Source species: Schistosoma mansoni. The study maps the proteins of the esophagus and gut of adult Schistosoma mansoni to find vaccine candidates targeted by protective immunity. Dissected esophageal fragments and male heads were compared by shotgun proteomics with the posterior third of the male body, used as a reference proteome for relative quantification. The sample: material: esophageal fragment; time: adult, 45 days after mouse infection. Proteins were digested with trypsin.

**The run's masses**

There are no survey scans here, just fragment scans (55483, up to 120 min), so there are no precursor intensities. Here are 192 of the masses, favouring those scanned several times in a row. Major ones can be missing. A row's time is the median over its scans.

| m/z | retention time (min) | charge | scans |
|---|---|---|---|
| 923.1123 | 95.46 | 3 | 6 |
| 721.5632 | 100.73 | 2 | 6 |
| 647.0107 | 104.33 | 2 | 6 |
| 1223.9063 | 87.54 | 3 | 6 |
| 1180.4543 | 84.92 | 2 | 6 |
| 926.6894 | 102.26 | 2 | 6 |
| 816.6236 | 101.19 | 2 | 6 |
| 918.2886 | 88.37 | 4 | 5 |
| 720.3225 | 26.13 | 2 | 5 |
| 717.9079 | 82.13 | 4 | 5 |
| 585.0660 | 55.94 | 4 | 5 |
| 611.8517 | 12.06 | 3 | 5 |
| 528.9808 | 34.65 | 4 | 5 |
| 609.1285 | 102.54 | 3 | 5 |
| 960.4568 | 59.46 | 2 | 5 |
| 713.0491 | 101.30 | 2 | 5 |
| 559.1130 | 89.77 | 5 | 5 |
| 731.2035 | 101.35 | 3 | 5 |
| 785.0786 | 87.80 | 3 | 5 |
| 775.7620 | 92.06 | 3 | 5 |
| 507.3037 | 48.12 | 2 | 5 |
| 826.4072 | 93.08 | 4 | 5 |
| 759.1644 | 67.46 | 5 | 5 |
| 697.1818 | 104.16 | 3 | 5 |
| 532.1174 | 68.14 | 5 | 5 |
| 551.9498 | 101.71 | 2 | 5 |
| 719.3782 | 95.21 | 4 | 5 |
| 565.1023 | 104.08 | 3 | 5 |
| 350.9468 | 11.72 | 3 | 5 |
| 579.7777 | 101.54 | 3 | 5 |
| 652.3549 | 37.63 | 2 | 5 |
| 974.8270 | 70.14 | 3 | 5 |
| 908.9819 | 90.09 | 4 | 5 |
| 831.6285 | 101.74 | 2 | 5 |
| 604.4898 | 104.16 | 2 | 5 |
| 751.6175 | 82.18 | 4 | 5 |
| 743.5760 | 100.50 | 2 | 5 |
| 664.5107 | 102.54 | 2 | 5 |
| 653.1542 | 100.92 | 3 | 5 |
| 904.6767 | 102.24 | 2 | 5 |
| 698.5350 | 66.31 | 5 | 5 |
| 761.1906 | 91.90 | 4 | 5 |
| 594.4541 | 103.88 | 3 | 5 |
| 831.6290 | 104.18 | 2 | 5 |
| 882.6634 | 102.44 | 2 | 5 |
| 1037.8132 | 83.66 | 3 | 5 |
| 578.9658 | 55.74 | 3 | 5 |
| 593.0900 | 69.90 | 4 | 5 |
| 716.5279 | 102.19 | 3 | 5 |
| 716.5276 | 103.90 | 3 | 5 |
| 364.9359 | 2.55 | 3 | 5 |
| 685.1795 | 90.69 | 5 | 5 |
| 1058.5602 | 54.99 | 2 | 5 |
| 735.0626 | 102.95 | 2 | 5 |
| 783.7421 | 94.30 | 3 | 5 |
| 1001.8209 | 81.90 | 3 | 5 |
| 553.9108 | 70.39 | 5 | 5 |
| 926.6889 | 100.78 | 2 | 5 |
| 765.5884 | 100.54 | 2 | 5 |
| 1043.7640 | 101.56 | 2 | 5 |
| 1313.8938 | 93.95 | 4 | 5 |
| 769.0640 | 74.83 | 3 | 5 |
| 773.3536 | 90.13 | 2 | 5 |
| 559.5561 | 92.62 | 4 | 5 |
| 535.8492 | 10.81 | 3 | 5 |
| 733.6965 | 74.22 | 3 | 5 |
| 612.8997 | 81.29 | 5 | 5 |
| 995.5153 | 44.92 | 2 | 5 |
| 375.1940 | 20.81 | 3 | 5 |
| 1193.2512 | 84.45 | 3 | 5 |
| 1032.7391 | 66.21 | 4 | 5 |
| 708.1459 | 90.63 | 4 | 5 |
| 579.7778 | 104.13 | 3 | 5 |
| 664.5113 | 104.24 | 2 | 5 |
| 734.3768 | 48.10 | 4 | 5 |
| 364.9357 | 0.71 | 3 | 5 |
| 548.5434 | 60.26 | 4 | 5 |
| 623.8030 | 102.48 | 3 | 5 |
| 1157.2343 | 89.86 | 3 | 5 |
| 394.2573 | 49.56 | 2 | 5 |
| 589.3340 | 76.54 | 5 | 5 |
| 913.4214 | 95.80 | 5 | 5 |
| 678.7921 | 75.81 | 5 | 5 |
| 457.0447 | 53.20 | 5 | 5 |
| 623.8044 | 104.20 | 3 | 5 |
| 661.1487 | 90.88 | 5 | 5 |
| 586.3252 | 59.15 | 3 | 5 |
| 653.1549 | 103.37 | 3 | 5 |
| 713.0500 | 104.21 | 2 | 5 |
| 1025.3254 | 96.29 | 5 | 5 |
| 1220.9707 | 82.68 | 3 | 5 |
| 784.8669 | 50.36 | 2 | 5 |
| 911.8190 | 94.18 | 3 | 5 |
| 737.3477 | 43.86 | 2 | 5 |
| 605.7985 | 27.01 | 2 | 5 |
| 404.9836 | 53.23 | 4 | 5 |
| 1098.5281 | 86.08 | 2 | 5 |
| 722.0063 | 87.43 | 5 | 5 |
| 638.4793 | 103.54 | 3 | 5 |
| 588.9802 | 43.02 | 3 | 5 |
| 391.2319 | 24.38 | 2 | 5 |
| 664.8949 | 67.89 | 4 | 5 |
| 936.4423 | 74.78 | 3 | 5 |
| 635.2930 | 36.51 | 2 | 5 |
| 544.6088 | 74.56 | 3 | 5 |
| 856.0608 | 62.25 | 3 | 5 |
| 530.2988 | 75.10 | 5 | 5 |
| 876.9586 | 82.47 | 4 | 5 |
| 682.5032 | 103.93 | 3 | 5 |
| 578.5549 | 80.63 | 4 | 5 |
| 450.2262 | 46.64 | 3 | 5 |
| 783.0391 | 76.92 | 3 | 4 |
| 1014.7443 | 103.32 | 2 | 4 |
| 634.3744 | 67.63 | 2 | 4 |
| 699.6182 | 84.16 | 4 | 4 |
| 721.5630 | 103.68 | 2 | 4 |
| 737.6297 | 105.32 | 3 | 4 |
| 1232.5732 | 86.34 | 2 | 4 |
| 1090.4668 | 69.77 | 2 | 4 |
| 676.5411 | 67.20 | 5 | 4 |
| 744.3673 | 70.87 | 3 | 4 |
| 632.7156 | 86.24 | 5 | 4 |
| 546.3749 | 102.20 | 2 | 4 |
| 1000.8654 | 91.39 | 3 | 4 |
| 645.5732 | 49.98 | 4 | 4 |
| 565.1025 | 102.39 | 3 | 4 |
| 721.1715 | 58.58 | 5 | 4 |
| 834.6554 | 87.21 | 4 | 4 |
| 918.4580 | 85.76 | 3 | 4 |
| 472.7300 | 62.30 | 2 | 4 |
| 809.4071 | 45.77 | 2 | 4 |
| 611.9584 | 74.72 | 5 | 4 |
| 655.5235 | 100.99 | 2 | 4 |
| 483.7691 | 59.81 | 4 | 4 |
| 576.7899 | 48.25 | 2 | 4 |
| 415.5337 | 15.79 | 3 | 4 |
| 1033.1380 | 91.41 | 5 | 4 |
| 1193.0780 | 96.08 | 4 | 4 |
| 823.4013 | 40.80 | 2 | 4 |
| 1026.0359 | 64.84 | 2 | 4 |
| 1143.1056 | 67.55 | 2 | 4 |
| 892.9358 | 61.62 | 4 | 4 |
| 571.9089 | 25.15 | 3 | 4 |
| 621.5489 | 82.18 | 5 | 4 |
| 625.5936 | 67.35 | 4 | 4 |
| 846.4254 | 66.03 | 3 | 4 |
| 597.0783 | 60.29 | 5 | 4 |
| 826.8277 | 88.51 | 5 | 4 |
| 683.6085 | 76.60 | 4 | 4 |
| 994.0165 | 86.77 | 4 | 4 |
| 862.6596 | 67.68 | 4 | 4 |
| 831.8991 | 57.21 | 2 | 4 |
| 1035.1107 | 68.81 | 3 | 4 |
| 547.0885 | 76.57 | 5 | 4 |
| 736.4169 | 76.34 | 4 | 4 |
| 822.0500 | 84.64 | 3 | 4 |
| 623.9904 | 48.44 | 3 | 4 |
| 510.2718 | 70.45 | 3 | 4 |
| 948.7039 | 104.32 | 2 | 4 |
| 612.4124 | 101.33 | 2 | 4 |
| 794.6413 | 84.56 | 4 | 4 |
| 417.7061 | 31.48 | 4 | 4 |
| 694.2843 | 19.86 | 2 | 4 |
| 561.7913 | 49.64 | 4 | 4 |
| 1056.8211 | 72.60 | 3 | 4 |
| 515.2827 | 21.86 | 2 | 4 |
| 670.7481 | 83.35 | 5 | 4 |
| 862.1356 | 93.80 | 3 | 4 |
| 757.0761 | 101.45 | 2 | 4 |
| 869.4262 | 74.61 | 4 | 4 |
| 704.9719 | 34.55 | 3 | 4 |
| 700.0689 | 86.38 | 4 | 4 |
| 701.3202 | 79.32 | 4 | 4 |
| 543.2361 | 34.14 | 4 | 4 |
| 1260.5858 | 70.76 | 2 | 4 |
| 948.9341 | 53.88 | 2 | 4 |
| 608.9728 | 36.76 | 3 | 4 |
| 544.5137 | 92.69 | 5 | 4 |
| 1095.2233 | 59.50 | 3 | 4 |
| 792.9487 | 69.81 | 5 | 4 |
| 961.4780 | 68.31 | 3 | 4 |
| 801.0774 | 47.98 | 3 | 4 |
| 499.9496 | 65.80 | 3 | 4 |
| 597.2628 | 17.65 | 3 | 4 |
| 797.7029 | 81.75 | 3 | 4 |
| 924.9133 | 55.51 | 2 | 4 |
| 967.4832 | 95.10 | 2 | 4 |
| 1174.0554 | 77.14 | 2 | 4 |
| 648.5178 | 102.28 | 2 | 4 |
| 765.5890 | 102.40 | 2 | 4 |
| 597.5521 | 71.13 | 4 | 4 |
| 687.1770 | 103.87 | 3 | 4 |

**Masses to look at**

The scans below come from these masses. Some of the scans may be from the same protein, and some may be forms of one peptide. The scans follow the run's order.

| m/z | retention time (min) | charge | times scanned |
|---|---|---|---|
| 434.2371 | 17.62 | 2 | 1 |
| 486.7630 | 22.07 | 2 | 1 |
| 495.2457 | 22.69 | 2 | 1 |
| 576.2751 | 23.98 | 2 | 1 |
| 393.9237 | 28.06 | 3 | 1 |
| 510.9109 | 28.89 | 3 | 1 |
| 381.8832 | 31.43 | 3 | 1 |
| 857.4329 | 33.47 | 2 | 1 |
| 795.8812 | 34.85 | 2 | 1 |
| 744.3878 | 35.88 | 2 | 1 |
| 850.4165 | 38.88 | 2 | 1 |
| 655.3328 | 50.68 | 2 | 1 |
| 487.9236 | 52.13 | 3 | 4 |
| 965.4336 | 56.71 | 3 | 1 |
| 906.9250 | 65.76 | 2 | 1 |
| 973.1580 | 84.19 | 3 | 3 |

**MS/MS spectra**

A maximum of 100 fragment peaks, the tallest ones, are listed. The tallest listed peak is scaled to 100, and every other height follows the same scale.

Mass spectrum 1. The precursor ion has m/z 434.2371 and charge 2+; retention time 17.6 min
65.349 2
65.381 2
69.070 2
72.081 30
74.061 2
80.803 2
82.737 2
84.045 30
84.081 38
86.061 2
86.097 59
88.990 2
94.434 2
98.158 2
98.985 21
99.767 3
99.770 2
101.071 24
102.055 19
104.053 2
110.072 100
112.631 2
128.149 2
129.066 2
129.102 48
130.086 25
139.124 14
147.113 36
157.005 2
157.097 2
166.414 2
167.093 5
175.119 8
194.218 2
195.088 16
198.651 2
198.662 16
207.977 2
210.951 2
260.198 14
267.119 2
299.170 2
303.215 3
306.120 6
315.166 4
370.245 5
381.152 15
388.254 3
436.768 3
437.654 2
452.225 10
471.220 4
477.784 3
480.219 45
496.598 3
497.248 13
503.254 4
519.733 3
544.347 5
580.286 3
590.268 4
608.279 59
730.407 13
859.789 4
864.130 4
Matches:
- HGEGVQIK (prob. 0.99)
From: Putative junctophilin (G4VRF7)
Matched peaks:
72.08,V immonium
84.05,E-H2O immonium
84.08,K-NH3 immonium
86.10,L/I immonium
101.07,Q immonium
102.06,E immonium
110.07,H immonium
129.10,y1-H2O
130.09,y1-NH3
147.11,y1
157.10,int. GV
167.09,a2
195.09,b2
260.20,y2
306.12,b3-H2O
370.25,y3-H2O
381.15,b4
388.25,y3
452.23,a5
480.22,b5
544.35,y5
580.29,a6
590.27,b6-H2O
608.28,b6
730.41,y7

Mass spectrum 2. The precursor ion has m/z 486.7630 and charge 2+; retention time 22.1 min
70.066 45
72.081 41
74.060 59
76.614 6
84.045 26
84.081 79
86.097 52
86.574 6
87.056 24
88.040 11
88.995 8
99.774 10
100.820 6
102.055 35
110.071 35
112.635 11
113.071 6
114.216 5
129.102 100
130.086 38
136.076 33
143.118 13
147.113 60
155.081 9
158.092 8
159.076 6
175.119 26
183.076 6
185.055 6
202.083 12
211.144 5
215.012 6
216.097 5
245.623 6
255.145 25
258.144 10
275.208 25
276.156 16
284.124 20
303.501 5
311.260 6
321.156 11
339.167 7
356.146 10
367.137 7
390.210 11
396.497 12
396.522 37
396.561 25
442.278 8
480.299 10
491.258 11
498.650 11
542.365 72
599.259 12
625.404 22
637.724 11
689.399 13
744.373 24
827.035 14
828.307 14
Matches:
- [-17.0265]-QATM[+15.9949]GPLKK (prob. 0.99)
From: Putative 60s ribosomal protein L3 (A0A3Q0KFH7)
Matched peaks:
70.07,P immonium
74.06,T immonium
84.05,a1
84.08,K-NH3 immonium
86.10,L/I immonium
129.10,y1-H2O
130.09,y1-NH3
147.11,y1
155.08,a2
183.08,b2
275.21,y2
284.12,b3
542.37,y5
625.40,y6-CH4SO
689.40,y6

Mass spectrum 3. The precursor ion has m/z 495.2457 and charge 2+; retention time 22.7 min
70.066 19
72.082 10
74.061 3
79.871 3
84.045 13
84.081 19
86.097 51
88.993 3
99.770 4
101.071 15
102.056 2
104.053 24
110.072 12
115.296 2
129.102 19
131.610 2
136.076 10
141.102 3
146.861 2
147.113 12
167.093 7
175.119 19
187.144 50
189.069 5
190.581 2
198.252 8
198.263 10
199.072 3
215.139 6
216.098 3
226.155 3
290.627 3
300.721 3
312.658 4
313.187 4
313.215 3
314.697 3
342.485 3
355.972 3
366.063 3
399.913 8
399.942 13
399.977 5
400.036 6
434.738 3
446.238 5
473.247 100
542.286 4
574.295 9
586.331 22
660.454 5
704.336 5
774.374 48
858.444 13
Matches:
- MGSQIPNSR (prob. 0.98)
From: Putative junctophilin (G4VRF7)
Matched peaks:
70.07,P immonium
84.05,Q-NH3 immonium
86.10,L/I immonium
101.07,Q immonium
104.05,M immonium
175.12,y1
189.07,b2
216.10,int. SQ
473.25,y4
586.33,y5
858.44,y8

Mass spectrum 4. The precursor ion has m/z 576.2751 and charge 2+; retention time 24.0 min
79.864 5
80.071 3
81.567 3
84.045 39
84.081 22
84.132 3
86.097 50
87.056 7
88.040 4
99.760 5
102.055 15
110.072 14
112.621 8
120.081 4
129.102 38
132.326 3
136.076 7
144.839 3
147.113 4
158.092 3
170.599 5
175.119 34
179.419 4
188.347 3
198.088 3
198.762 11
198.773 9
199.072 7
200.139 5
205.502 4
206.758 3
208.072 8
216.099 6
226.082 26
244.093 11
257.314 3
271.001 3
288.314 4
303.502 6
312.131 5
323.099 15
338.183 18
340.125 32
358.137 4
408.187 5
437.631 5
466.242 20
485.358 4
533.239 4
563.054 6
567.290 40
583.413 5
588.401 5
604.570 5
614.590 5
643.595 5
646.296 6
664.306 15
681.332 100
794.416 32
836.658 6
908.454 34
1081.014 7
Matches:
- ENNLNTQYR (prob. 0.99)
From: Putative junctophilin (G4VRF7)
Matched peaks:
84.05,E-H2O immonium
86.10,L/I immonium
87.06,N immonium
102.06,a1
136.08,Y immonium
158.09,y1-NH3
175.12,y1
216.10,a2
226.08,b2-H2O
244.09,b2
338.18,y2
340.13,b3-H2O
358.14,b3
466.24,y3
567.29,y4
664.31,y5-NH3
681.33,y5
794.42,y6
908.45,y7

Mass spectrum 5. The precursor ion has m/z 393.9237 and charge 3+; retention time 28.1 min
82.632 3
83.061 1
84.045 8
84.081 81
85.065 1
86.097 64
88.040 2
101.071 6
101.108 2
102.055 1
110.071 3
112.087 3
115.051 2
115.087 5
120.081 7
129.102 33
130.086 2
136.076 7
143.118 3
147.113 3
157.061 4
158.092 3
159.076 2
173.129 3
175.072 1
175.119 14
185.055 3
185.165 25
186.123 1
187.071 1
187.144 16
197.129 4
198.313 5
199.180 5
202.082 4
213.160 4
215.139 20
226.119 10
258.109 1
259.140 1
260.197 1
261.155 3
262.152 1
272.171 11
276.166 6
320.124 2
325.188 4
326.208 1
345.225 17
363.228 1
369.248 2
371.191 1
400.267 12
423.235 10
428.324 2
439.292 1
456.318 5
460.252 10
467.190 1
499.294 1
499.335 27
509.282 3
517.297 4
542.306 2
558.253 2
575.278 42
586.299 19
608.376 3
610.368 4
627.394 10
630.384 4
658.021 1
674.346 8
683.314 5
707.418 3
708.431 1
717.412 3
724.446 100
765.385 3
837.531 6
Matches:
- KTLIPQVKPR (prob. 0.99)
From: Putative 60s ribosomal protein L3 (A0A3Q0KFH7)
Matched peaks:
84.05,Q-NH3 immonium
84.08,K-NH3 immonium
86.10,L/I immonium
101.07,Q immonium
101.11,a1
112.09,R-NH3 immonium
158.09,y1-NH3
175.12,y1
272.17,y2
325.19,int. PQV
326.21,b3-NH3
400.27,y3
428.32,a4
439.29,b4-NH3
456.32,b4
499.34,y4
610.37,y5-NH3
627.39,y5
707.42,y6-NH3
724.45,y6
837.53,y7

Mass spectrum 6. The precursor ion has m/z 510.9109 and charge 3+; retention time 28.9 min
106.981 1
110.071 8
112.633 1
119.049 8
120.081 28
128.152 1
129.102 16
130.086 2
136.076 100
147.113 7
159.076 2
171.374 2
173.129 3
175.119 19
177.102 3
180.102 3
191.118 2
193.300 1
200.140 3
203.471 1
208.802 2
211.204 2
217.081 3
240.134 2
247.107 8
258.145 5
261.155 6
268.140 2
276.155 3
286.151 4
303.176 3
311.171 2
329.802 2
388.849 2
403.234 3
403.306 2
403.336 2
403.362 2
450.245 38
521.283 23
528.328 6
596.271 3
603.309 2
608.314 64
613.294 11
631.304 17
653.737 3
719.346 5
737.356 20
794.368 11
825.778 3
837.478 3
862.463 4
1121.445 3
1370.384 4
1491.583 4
Matches:
- KAQESSYESAFQR (prob. 0.99)
From: Putative junctophilin (G4VRF7)
Matched peaks:
120.08,F immonium
136.08,Y immonium
159.08,int. SA
175.12,y1
200.14,b2
217.08,int. ES
286.15,y2-NH3
303.18,y2
311.17,b3-NH3
450.25,y3
521.28,y4
603.31,a6
608.31,y5
613.29,b6-H2O
631.30,b6
719.35,y6-H2O
737.36,y6
794.37,b7

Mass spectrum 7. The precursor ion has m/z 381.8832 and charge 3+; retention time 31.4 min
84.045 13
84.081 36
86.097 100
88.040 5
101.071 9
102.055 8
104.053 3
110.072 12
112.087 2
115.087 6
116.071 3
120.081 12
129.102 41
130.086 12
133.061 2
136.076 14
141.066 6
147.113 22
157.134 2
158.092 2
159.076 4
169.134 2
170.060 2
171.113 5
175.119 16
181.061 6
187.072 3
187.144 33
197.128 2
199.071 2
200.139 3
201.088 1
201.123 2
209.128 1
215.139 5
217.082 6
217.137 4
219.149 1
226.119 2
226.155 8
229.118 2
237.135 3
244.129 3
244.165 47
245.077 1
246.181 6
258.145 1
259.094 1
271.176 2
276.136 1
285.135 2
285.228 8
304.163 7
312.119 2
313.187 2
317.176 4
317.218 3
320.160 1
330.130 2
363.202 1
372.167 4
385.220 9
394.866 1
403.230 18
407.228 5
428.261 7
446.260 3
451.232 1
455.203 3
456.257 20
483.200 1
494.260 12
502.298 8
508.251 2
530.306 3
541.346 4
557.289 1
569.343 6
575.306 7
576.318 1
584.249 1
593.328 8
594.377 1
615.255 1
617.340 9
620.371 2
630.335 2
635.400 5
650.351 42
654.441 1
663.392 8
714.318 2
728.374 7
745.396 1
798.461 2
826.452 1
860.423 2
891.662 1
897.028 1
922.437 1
Matches:
- LRDAIEEAVK (prob. 0.99)
From: Putative junctophilin (G4VRF7)
Matched peaks:
84.05,E-H2O immonium
84.08,K-NH3 immonium
86.10,L/I immonium
88.04,D immonium
102.06,E immonium
112.09,R-NH3 immonium
129.10,y1-H2O
130.09,y1-NH3
147.11,y1
246.18,y2
312.12,int. EEA-H2O
317.22,y3
330.13,int. EEA
385.22,b3
428.26,a4
446.26,y4
456.26,b4
541.35,a5
557.29,y5-H2O
569.34,b5
575.31,y5
Probably co-isolated: TLADQSFHVK [z=3] - b2 215.14, y4 530.31, y5 617.34, y6 745.40, y7 860.42

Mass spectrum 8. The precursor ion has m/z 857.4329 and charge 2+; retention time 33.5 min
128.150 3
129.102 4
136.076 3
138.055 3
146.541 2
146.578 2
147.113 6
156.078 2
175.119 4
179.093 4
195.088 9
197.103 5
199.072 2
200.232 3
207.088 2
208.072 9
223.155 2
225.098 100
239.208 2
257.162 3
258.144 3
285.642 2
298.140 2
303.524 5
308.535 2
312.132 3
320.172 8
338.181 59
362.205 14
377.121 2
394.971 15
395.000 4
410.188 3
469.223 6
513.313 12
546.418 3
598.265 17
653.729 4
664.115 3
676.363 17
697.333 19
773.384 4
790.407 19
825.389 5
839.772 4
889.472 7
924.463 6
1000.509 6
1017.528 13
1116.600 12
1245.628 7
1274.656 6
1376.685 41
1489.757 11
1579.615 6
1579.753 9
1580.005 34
Matches:
- SHIMEVQVNGGTVSQK (prob. 0.99)
From: Putative 60s ribosomal protein L3 (A0A3Q0KFH7)
Matched peaks:
129.10,y1-H2O
147.11,y1
197.10,a2
207.09,b2-H2O
225.10,b2
257.16,y2-H2O
258.14,y2-NH3
320.17,b3-H2O
338.18,b3
362.21,y3
469.22,b4
598.27,b5
676.36,y7
697.33,b6
773.38,y8-NH3
790.41,y8
825.39,b7
889.47,y9
924.46,b8
1000.51,y10-NH3
1017.53,y10
1116.60,y11
1245.63,y12
1376.69,y13
1489.76,y14

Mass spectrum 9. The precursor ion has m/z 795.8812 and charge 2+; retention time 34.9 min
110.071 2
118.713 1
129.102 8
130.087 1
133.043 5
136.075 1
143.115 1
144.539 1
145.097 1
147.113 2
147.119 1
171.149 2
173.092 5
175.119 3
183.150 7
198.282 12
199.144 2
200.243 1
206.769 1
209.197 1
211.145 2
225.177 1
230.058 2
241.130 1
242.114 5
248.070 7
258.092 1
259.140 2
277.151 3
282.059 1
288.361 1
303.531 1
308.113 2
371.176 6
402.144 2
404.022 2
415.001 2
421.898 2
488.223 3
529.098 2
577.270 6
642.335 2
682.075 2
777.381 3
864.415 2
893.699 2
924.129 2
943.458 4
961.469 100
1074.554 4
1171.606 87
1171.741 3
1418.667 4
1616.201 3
Matches:
- ATSC[+57.0215]PLPSSLSNNSR (prob. 0.99)
From: Putative junctophilin (G4VRF7)
Matched peaks:
133.04,C(cam) immonium
145.10,a2
173.09,b2
175.12,y1
183.15,int. PL-CO
211.15,int. PL
230.06,int. SC[+57.0215]-H2O
242.11,b3-H2O
248.07,int. SC[+57.0215]
258.09,int. C[+57.0215]P
371.18,int. C[+57.0215]PL
402.14,b4-H2O
577.27,y5
777.38,y7
864.42,y8
943.46,y9-H2O
961.47,y9
1074.55,y10
1171.61,y11
1418.67,y13

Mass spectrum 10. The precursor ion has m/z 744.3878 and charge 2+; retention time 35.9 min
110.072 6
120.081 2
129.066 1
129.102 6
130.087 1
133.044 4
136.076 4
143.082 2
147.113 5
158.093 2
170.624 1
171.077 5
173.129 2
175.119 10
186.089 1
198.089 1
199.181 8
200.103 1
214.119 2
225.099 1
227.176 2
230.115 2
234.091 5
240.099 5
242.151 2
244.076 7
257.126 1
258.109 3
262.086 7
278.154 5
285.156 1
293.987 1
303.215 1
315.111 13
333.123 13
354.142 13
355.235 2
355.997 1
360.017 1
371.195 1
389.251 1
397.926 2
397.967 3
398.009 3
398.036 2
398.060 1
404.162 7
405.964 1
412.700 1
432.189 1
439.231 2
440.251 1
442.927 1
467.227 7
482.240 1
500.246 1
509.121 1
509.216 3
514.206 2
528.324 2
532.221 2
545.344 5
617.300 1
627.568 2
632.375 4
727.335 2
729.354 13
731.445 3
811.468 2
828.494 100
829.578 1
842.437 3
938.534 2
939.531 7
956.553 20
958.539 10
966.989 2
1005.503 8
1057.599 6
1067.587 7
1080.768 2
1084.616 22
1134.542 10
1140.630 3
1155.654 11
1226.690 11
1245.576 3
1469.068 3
Matches:
- C[+57.0215]TAAQQPVSGVLTR (prob. 0.99)
From: Putative junctophilin (G4VRF7)
Matched peaks:
133.04,a1
143.08,int. AA
158.09,y1-NH3
175.12,y1
200.10,int. AQ
234.09,a2
244.08,b2-H2O
257.13,int. QQ
262.09,b2
315.11,b3-H2O
333.12,b3
389.25,y3
404.16,b4
440.25,int. PVSGV
514.21,b5-H2O
532.22,b5
545.34,y5
632.38,y6
731.45,y7
811.47,y8-NH3
828.49,y8
938.53,y9-H2O
939.53,y9-NH3
956.55,y9
1067.59,y10-NH3
1084.62,y10
1155.65,y11
1226.69,y12

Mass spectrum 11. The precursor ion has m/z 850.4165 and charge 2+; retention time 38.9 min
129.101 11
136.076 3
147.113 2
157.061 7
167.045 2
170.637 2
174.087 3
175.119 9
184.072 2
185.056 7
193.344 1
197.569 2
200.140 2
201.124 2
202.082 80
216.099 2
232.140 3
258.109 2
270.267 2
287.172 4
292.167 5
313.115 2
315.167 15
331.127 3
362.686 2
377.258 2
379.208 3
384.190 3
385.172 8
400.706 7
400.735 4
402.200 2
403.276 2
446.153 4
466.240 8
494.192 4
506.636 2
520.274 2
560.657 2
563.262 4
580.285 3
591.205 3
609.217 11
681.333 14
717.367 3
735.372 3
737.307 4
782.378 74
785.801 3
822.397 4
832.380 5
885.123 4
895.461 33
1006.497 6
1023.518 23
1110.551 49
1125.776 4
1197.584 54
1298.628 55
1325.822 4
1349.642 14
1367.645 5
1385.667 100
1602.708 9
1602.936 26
Matches:
- SNISTSSQITTNSFGR (prob. 0.99)
From: Putative junctophilin (G4VRF7)
Matched peaks:
174.09,a2
175.12,y1
184.07,b2-H2O
185.06,b2-NH3
201.12,int. IS
202.08,b2
216.10,int. SQ
232.14,y2
287.17,a3
315.17,b3
379.21,y3
384.19,b4-H2O
385.17,b4-NH3
402.20,b4
466.24,y4
563.26,y5-NH3
580.29,y5
681.33,y6
782.38,y7
895.46,y8
1006.50,y9-NH3
1023.52,y9
1110.55,y10
1197.58,y11
1298.63,y12
1367.65,y13-H2O
1385.67,y13

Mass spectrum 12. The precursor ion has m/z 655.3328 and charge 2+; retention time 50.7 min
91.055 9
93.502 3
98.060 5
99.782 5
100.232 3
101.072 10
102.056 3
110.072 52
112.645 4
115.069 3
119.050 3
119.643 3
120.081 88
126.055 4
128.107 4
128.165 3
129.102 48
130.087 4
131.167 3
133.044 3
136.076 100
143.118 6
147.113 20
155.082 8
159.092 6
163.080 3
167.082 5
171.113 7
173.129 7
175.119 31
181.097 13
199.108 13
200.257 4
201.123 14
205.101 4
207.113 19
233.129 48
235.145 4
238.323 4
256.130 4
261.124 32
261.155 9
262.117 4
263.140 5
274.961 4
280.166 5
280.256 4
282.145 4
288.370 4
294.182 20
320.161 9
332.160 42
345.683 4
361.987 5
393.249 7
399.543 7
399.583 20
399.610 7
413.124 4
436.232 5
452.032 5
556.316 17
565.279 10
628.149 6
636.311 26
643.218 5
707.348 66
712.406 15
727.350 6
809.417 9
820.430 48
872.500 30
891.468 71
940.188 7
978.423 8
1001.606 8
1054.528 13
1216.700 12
Matches:
- SAPYALAAEFNR (prob. 0.99)
From: Putative junctophilin (G4VRF7)
Matched peaks:
102.06,E immonium
120.08,F immonium
136.08,Y immonium
175.12,y1
233.13,int. PY-CO
256.13,b3
261.12,int. PY
262.12,int. FN
332.16,int. APY
436.23,y3
565.28,y4
636.31,y5
707.35,y6
820.43,y7
891.47,y8
1054.53,y9
Probably co-isolated: DC[+57.0215]HTEVYC[+57.0215]GTHQYPGVGVYVFK [z=4] - y1 147.11, y2 294.18, y3 393.25, b3 413.12, y4 556.32, b5 643.22, y6 712.41

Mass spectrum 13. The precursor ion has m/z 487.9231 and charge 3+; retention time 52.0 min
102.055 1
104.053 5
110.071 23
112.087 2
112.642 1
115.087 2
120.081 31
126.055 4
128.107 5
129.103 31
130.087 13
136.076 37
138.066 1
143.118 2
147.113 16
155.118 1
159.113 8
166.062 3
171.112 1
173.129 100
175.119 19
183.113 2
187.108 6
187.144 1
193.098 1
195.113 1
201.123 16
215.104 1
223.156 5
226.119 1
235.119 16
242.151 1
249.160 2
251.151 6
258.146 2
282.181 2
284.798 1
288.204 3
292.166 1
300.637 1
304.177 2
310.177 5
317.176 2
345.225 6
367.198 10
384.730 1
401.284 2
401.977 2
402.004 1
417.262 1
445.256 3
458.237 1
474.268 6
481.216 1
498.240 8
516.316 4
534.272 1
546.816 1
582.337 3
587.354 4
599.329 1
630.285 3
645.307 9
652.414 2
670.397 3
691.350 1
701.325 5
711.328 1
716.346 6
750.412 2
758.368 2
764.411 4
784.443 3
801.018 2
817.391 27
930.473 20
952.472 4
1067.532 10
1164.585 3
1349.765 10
Matches:
- SLPPHLTAFMGYK (prob. 0.99)
From: Putative 60s ribosomal protein L3 (A0A3Q0KFH7)
Matched peaks:
104.05,M immonium
110.07,H immonium
120.08,F immonium
129.10,y1-H2O
130.09,y1-NH3
136.08,Y immonium
147.11,y1
173.13,a2
183.11,b2-H2O
195.11,int. PP
201.12,b2
223.16,int. HL-CO
235.12,int. PH
251.15,int. HL
292.17,y2-H2O
310.18,y2
367.20,y3
445.26,int. LPPH
481.22,y4-NH3
498.24,y4
534.27,y9^2
645.31,y5
716.35,y6
817.39,y7
930.47,y8
1067.53,y9
1164.59,y10

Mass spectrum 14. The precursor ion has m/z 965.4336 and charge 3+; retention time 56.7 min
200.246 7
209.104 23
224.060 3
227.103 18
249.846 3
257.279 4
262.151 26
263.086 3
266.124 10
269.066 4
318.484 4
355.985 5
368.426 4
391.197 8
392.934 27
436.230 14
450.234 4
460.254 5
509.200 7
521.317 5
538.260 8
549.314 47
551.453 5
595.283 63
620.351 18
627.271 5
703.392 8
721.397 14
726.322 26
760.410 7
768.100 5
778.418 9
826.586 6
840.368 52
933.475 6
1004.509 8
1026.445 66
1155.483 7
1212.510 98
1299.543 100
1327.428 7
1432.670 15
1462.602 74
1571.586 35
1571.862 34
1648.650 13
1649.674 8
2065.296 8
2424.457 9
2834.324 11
Matches:
- AHGLGIATGPENQGEYSGEWNMGFESR (prob. 0.99)
From: Putative junctophilin (G4VRF7)
Matched peaks:
209.10,b2
227.10,int. PE
262.15,y2
266.12,b3
391.20,y3
436.23,b5
521.32,a6
538.26,y4
549.31,b6
595.28,y5
620.35,b7
703.39,b8-H2O
721.40,b8
726.32,y6
760.41,b9-H2O
778.42,b9
840.37,y7
1004.51,b11
1026.45,y8
1155.48,y9
1212.51,y10
1299.54,y11
1432.67,b15
1462.60,y12
1648.65,y14

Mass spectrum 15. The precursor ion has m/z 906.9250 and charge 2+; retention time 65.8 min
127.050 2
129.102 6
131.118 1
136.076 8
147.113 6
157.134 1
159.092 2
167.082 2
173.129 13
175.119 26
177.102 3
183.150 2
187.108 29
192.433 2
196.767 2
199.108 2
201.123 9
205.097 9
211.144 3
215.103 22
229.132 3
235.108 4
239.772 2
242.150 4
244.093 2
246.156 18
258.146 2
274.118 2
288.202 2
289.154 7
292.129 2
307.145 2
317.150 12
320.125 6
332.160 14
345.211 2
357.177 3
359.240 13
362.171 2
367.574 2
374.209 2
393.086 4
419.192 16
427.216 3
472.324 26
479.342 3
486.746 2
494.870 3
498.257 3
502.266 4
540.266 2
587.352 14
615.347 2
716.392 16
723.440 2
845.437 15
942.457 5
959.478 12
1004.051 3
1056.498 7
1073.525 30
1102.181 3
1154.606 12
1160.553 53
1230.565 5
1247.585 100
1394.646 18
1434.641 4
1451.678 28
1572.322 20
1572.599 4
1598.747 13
Matches:
- DVFGFSSNNEEDLIAR (prob. 0.99)
From: Putative junctophilin (G4VRF7)
Matched peaks:
175.12,y1
177.10,int. FG-CO
187.11,a2
205.10,int. FG
215.10,b2
229.13,y2-NH3
235.11,int. FS
244.09,int. NE
246.16,y2
274.12,int. GFS-H2O
292.13,int. GFS
359.24,y3
362.17,b3
419.19,b4
472.32,y4
587.35,y5
716.39,y6
845.44,y7
942.46,y8-NH3
959.48,y8
1056.50,y9-NH3
1073.53,y9
1160.55,y10
1230.57,y11-NH3
1247.59,y11
1394.65,y12
1434.64,y13-NH3
1451.68,y13
1598.75,y14

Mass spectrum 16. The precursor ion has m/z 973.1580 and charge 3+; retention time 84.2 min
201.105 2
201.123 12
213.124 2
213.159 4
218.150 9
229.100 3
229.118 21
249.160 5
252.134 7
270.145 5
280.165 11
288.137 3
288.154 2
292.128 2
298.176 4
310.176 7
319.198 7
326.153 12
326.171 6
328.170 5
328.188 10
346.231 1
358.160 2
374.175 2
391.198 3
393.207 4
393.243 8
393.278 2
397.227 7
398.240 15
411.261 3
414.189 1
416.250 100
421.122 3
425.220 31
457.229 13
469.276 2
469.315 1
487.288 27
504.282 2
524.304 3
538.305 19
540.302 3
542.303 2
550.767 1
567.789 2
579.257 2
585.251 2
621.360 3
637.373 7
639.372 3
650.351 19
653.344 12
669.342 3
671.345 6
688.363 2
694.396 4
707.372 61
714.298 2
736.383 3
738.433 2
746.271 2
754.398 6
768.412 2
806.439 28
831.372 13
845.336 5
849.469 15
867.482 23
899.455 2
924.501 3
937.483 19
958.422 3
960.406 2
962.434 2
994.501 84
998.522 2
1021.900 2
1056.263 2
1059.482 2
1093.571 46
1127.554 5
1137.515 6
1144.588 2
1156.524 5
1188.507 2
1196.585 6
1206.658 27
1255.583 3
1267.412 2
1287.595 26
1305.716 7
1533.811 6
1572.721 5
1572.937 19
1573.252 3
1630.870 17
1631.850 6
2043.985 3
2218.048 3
Matches:
- EVVEPVTIMEC[+57.0215]PPMVIVGMVGYAPTAK (prob. 0.99)
From: Putative 60s ribosomal protein L3 (A0A3Q0KFH7)
Matched peaks:
201.11,int. PM-CO
201.12,a2
213.16,int. VI
218.15,y2
229.10,int. PM
229.12,b2
252.13,int. APT-H2O
270.15,int. APT
280.17,int. PVT-H2O
288.14,int. VGM
292.13,int. GYA
298.18,int. PVT
310.18,b3-H2O
319.20,y3
326.15,int. PPM
326.17,int. VEP
328.17,int. PMV
328.19,b3
374.18,int. IME
391.20,int. VGYA
398.24,y4-H2O
411.26,int. PVTI
416.25,y4
421.12,int. MEC[+57.0215]
425.22,int. PPMV
457.23,b4
469.28,y5-H2O
487.29,y5
538.31,int. PPMVI
542.30,int. PVTIM
637.37,int. PPMVIV
650.35,y6
653.34,b6
671.35,int. PVTIME
707.37,y7
736.38,b7-H2O
754.40,b7
806.44,y8
849.47,b8-H2O
867.48,b8
937.48,y9
994.50,y10
998.52,b9
1093.57,y11
1206.66,y12
1287.60,b11
1305.72,y13
1533.81,y15
1630.87,y16

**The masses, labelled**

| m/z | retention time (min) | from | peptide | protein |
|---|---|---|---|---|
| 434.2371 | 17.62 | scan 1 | HGEGVQIK | Putative junctophilin (G4VRF7) |
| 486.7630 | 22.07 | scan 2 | [-17.0265]-QATM[+15.9949]GPLKK | Putative 60s ribosomal protein L3 (A0A3Q0KFH7) |
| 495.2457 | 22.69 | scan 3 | MGSQIPNSR | Putative junctophilin (G4VRF7) |
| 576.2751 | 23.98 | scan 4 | ENNLNTQYR | Putative junctophilin (G4VRF7) |
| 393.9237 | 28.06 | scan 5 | KTLIPQVKPR | Putative 60s ribosomal protein L3 (A0A3Q0KFH7) |
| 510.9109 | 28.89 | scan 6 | KAQESSYESAFQR | Putative junctophilin (G4VRF7) |
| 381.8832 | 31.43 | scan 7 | LRDAIEEAVK | Putative junctophilin (G4VRF7) |
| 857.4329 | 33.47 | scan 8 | SHIMEVQVNGGTVSQK | Putative 60s ribosomal protein L3 (A0A3Q0KFH7) |
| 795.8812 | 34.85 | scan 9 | ATSC[+57.0215]PLPSSLSNNSR | Putative junctophilin (G4VRF7) |
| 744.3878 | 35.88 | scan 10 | C[+57.0215]TAAQQPVSGVLTR | Putative junctophilin (G4VRF7) |
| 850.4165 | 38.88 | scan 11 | SNISTSSQITTNSFGR | Putative junctophilin (G4VRF7) |
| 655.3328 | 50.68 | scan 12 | SAPYALAAEFNR | Putative junctophilin (G4VRF7) |
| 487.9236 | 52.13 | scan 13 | SLPPHLTAFMGYK | Putative 60s ribosomal protein L3 (A0A3Q0KFH7) |
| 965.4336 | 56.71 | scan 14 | AHGLGIATGPENQGEYSGEWNMGFESR | Putative junctophilin (G4VRF7) |
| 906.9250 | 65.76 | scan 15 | DVFGFSSNNEEDLIAR | Putative junctophilin (G4VRF7) |
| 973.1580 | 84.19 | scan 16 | EVVEPVTIMEC[+57.0215]PPMVIVGMVGYAPTAK | Putative 60s ribosomal protein L3 (A0A3Q0KFH7) |

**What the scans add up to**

- Scans 1, 3, 4, 6, 7, 9, 10, 11, 12, 14 and 15: 11 peptides of Putative junctophilin (G4VRF7). These scans cover residues 28-54, 75-82, 151-162, 217-231, 301-316, 418-427, 435-447, 500-515, 612-620, 834-842 and 1008-1021 of its 1136 residues.
- Scans 2, 5, 8, 13 and 16: 5 peptides of Putative 60s ribosomal protein L3 (A0A3Q0KFH7). These scans cover residues 38-50, 71-97, 178-193, 365-374 and 402-410 of its 419 residues.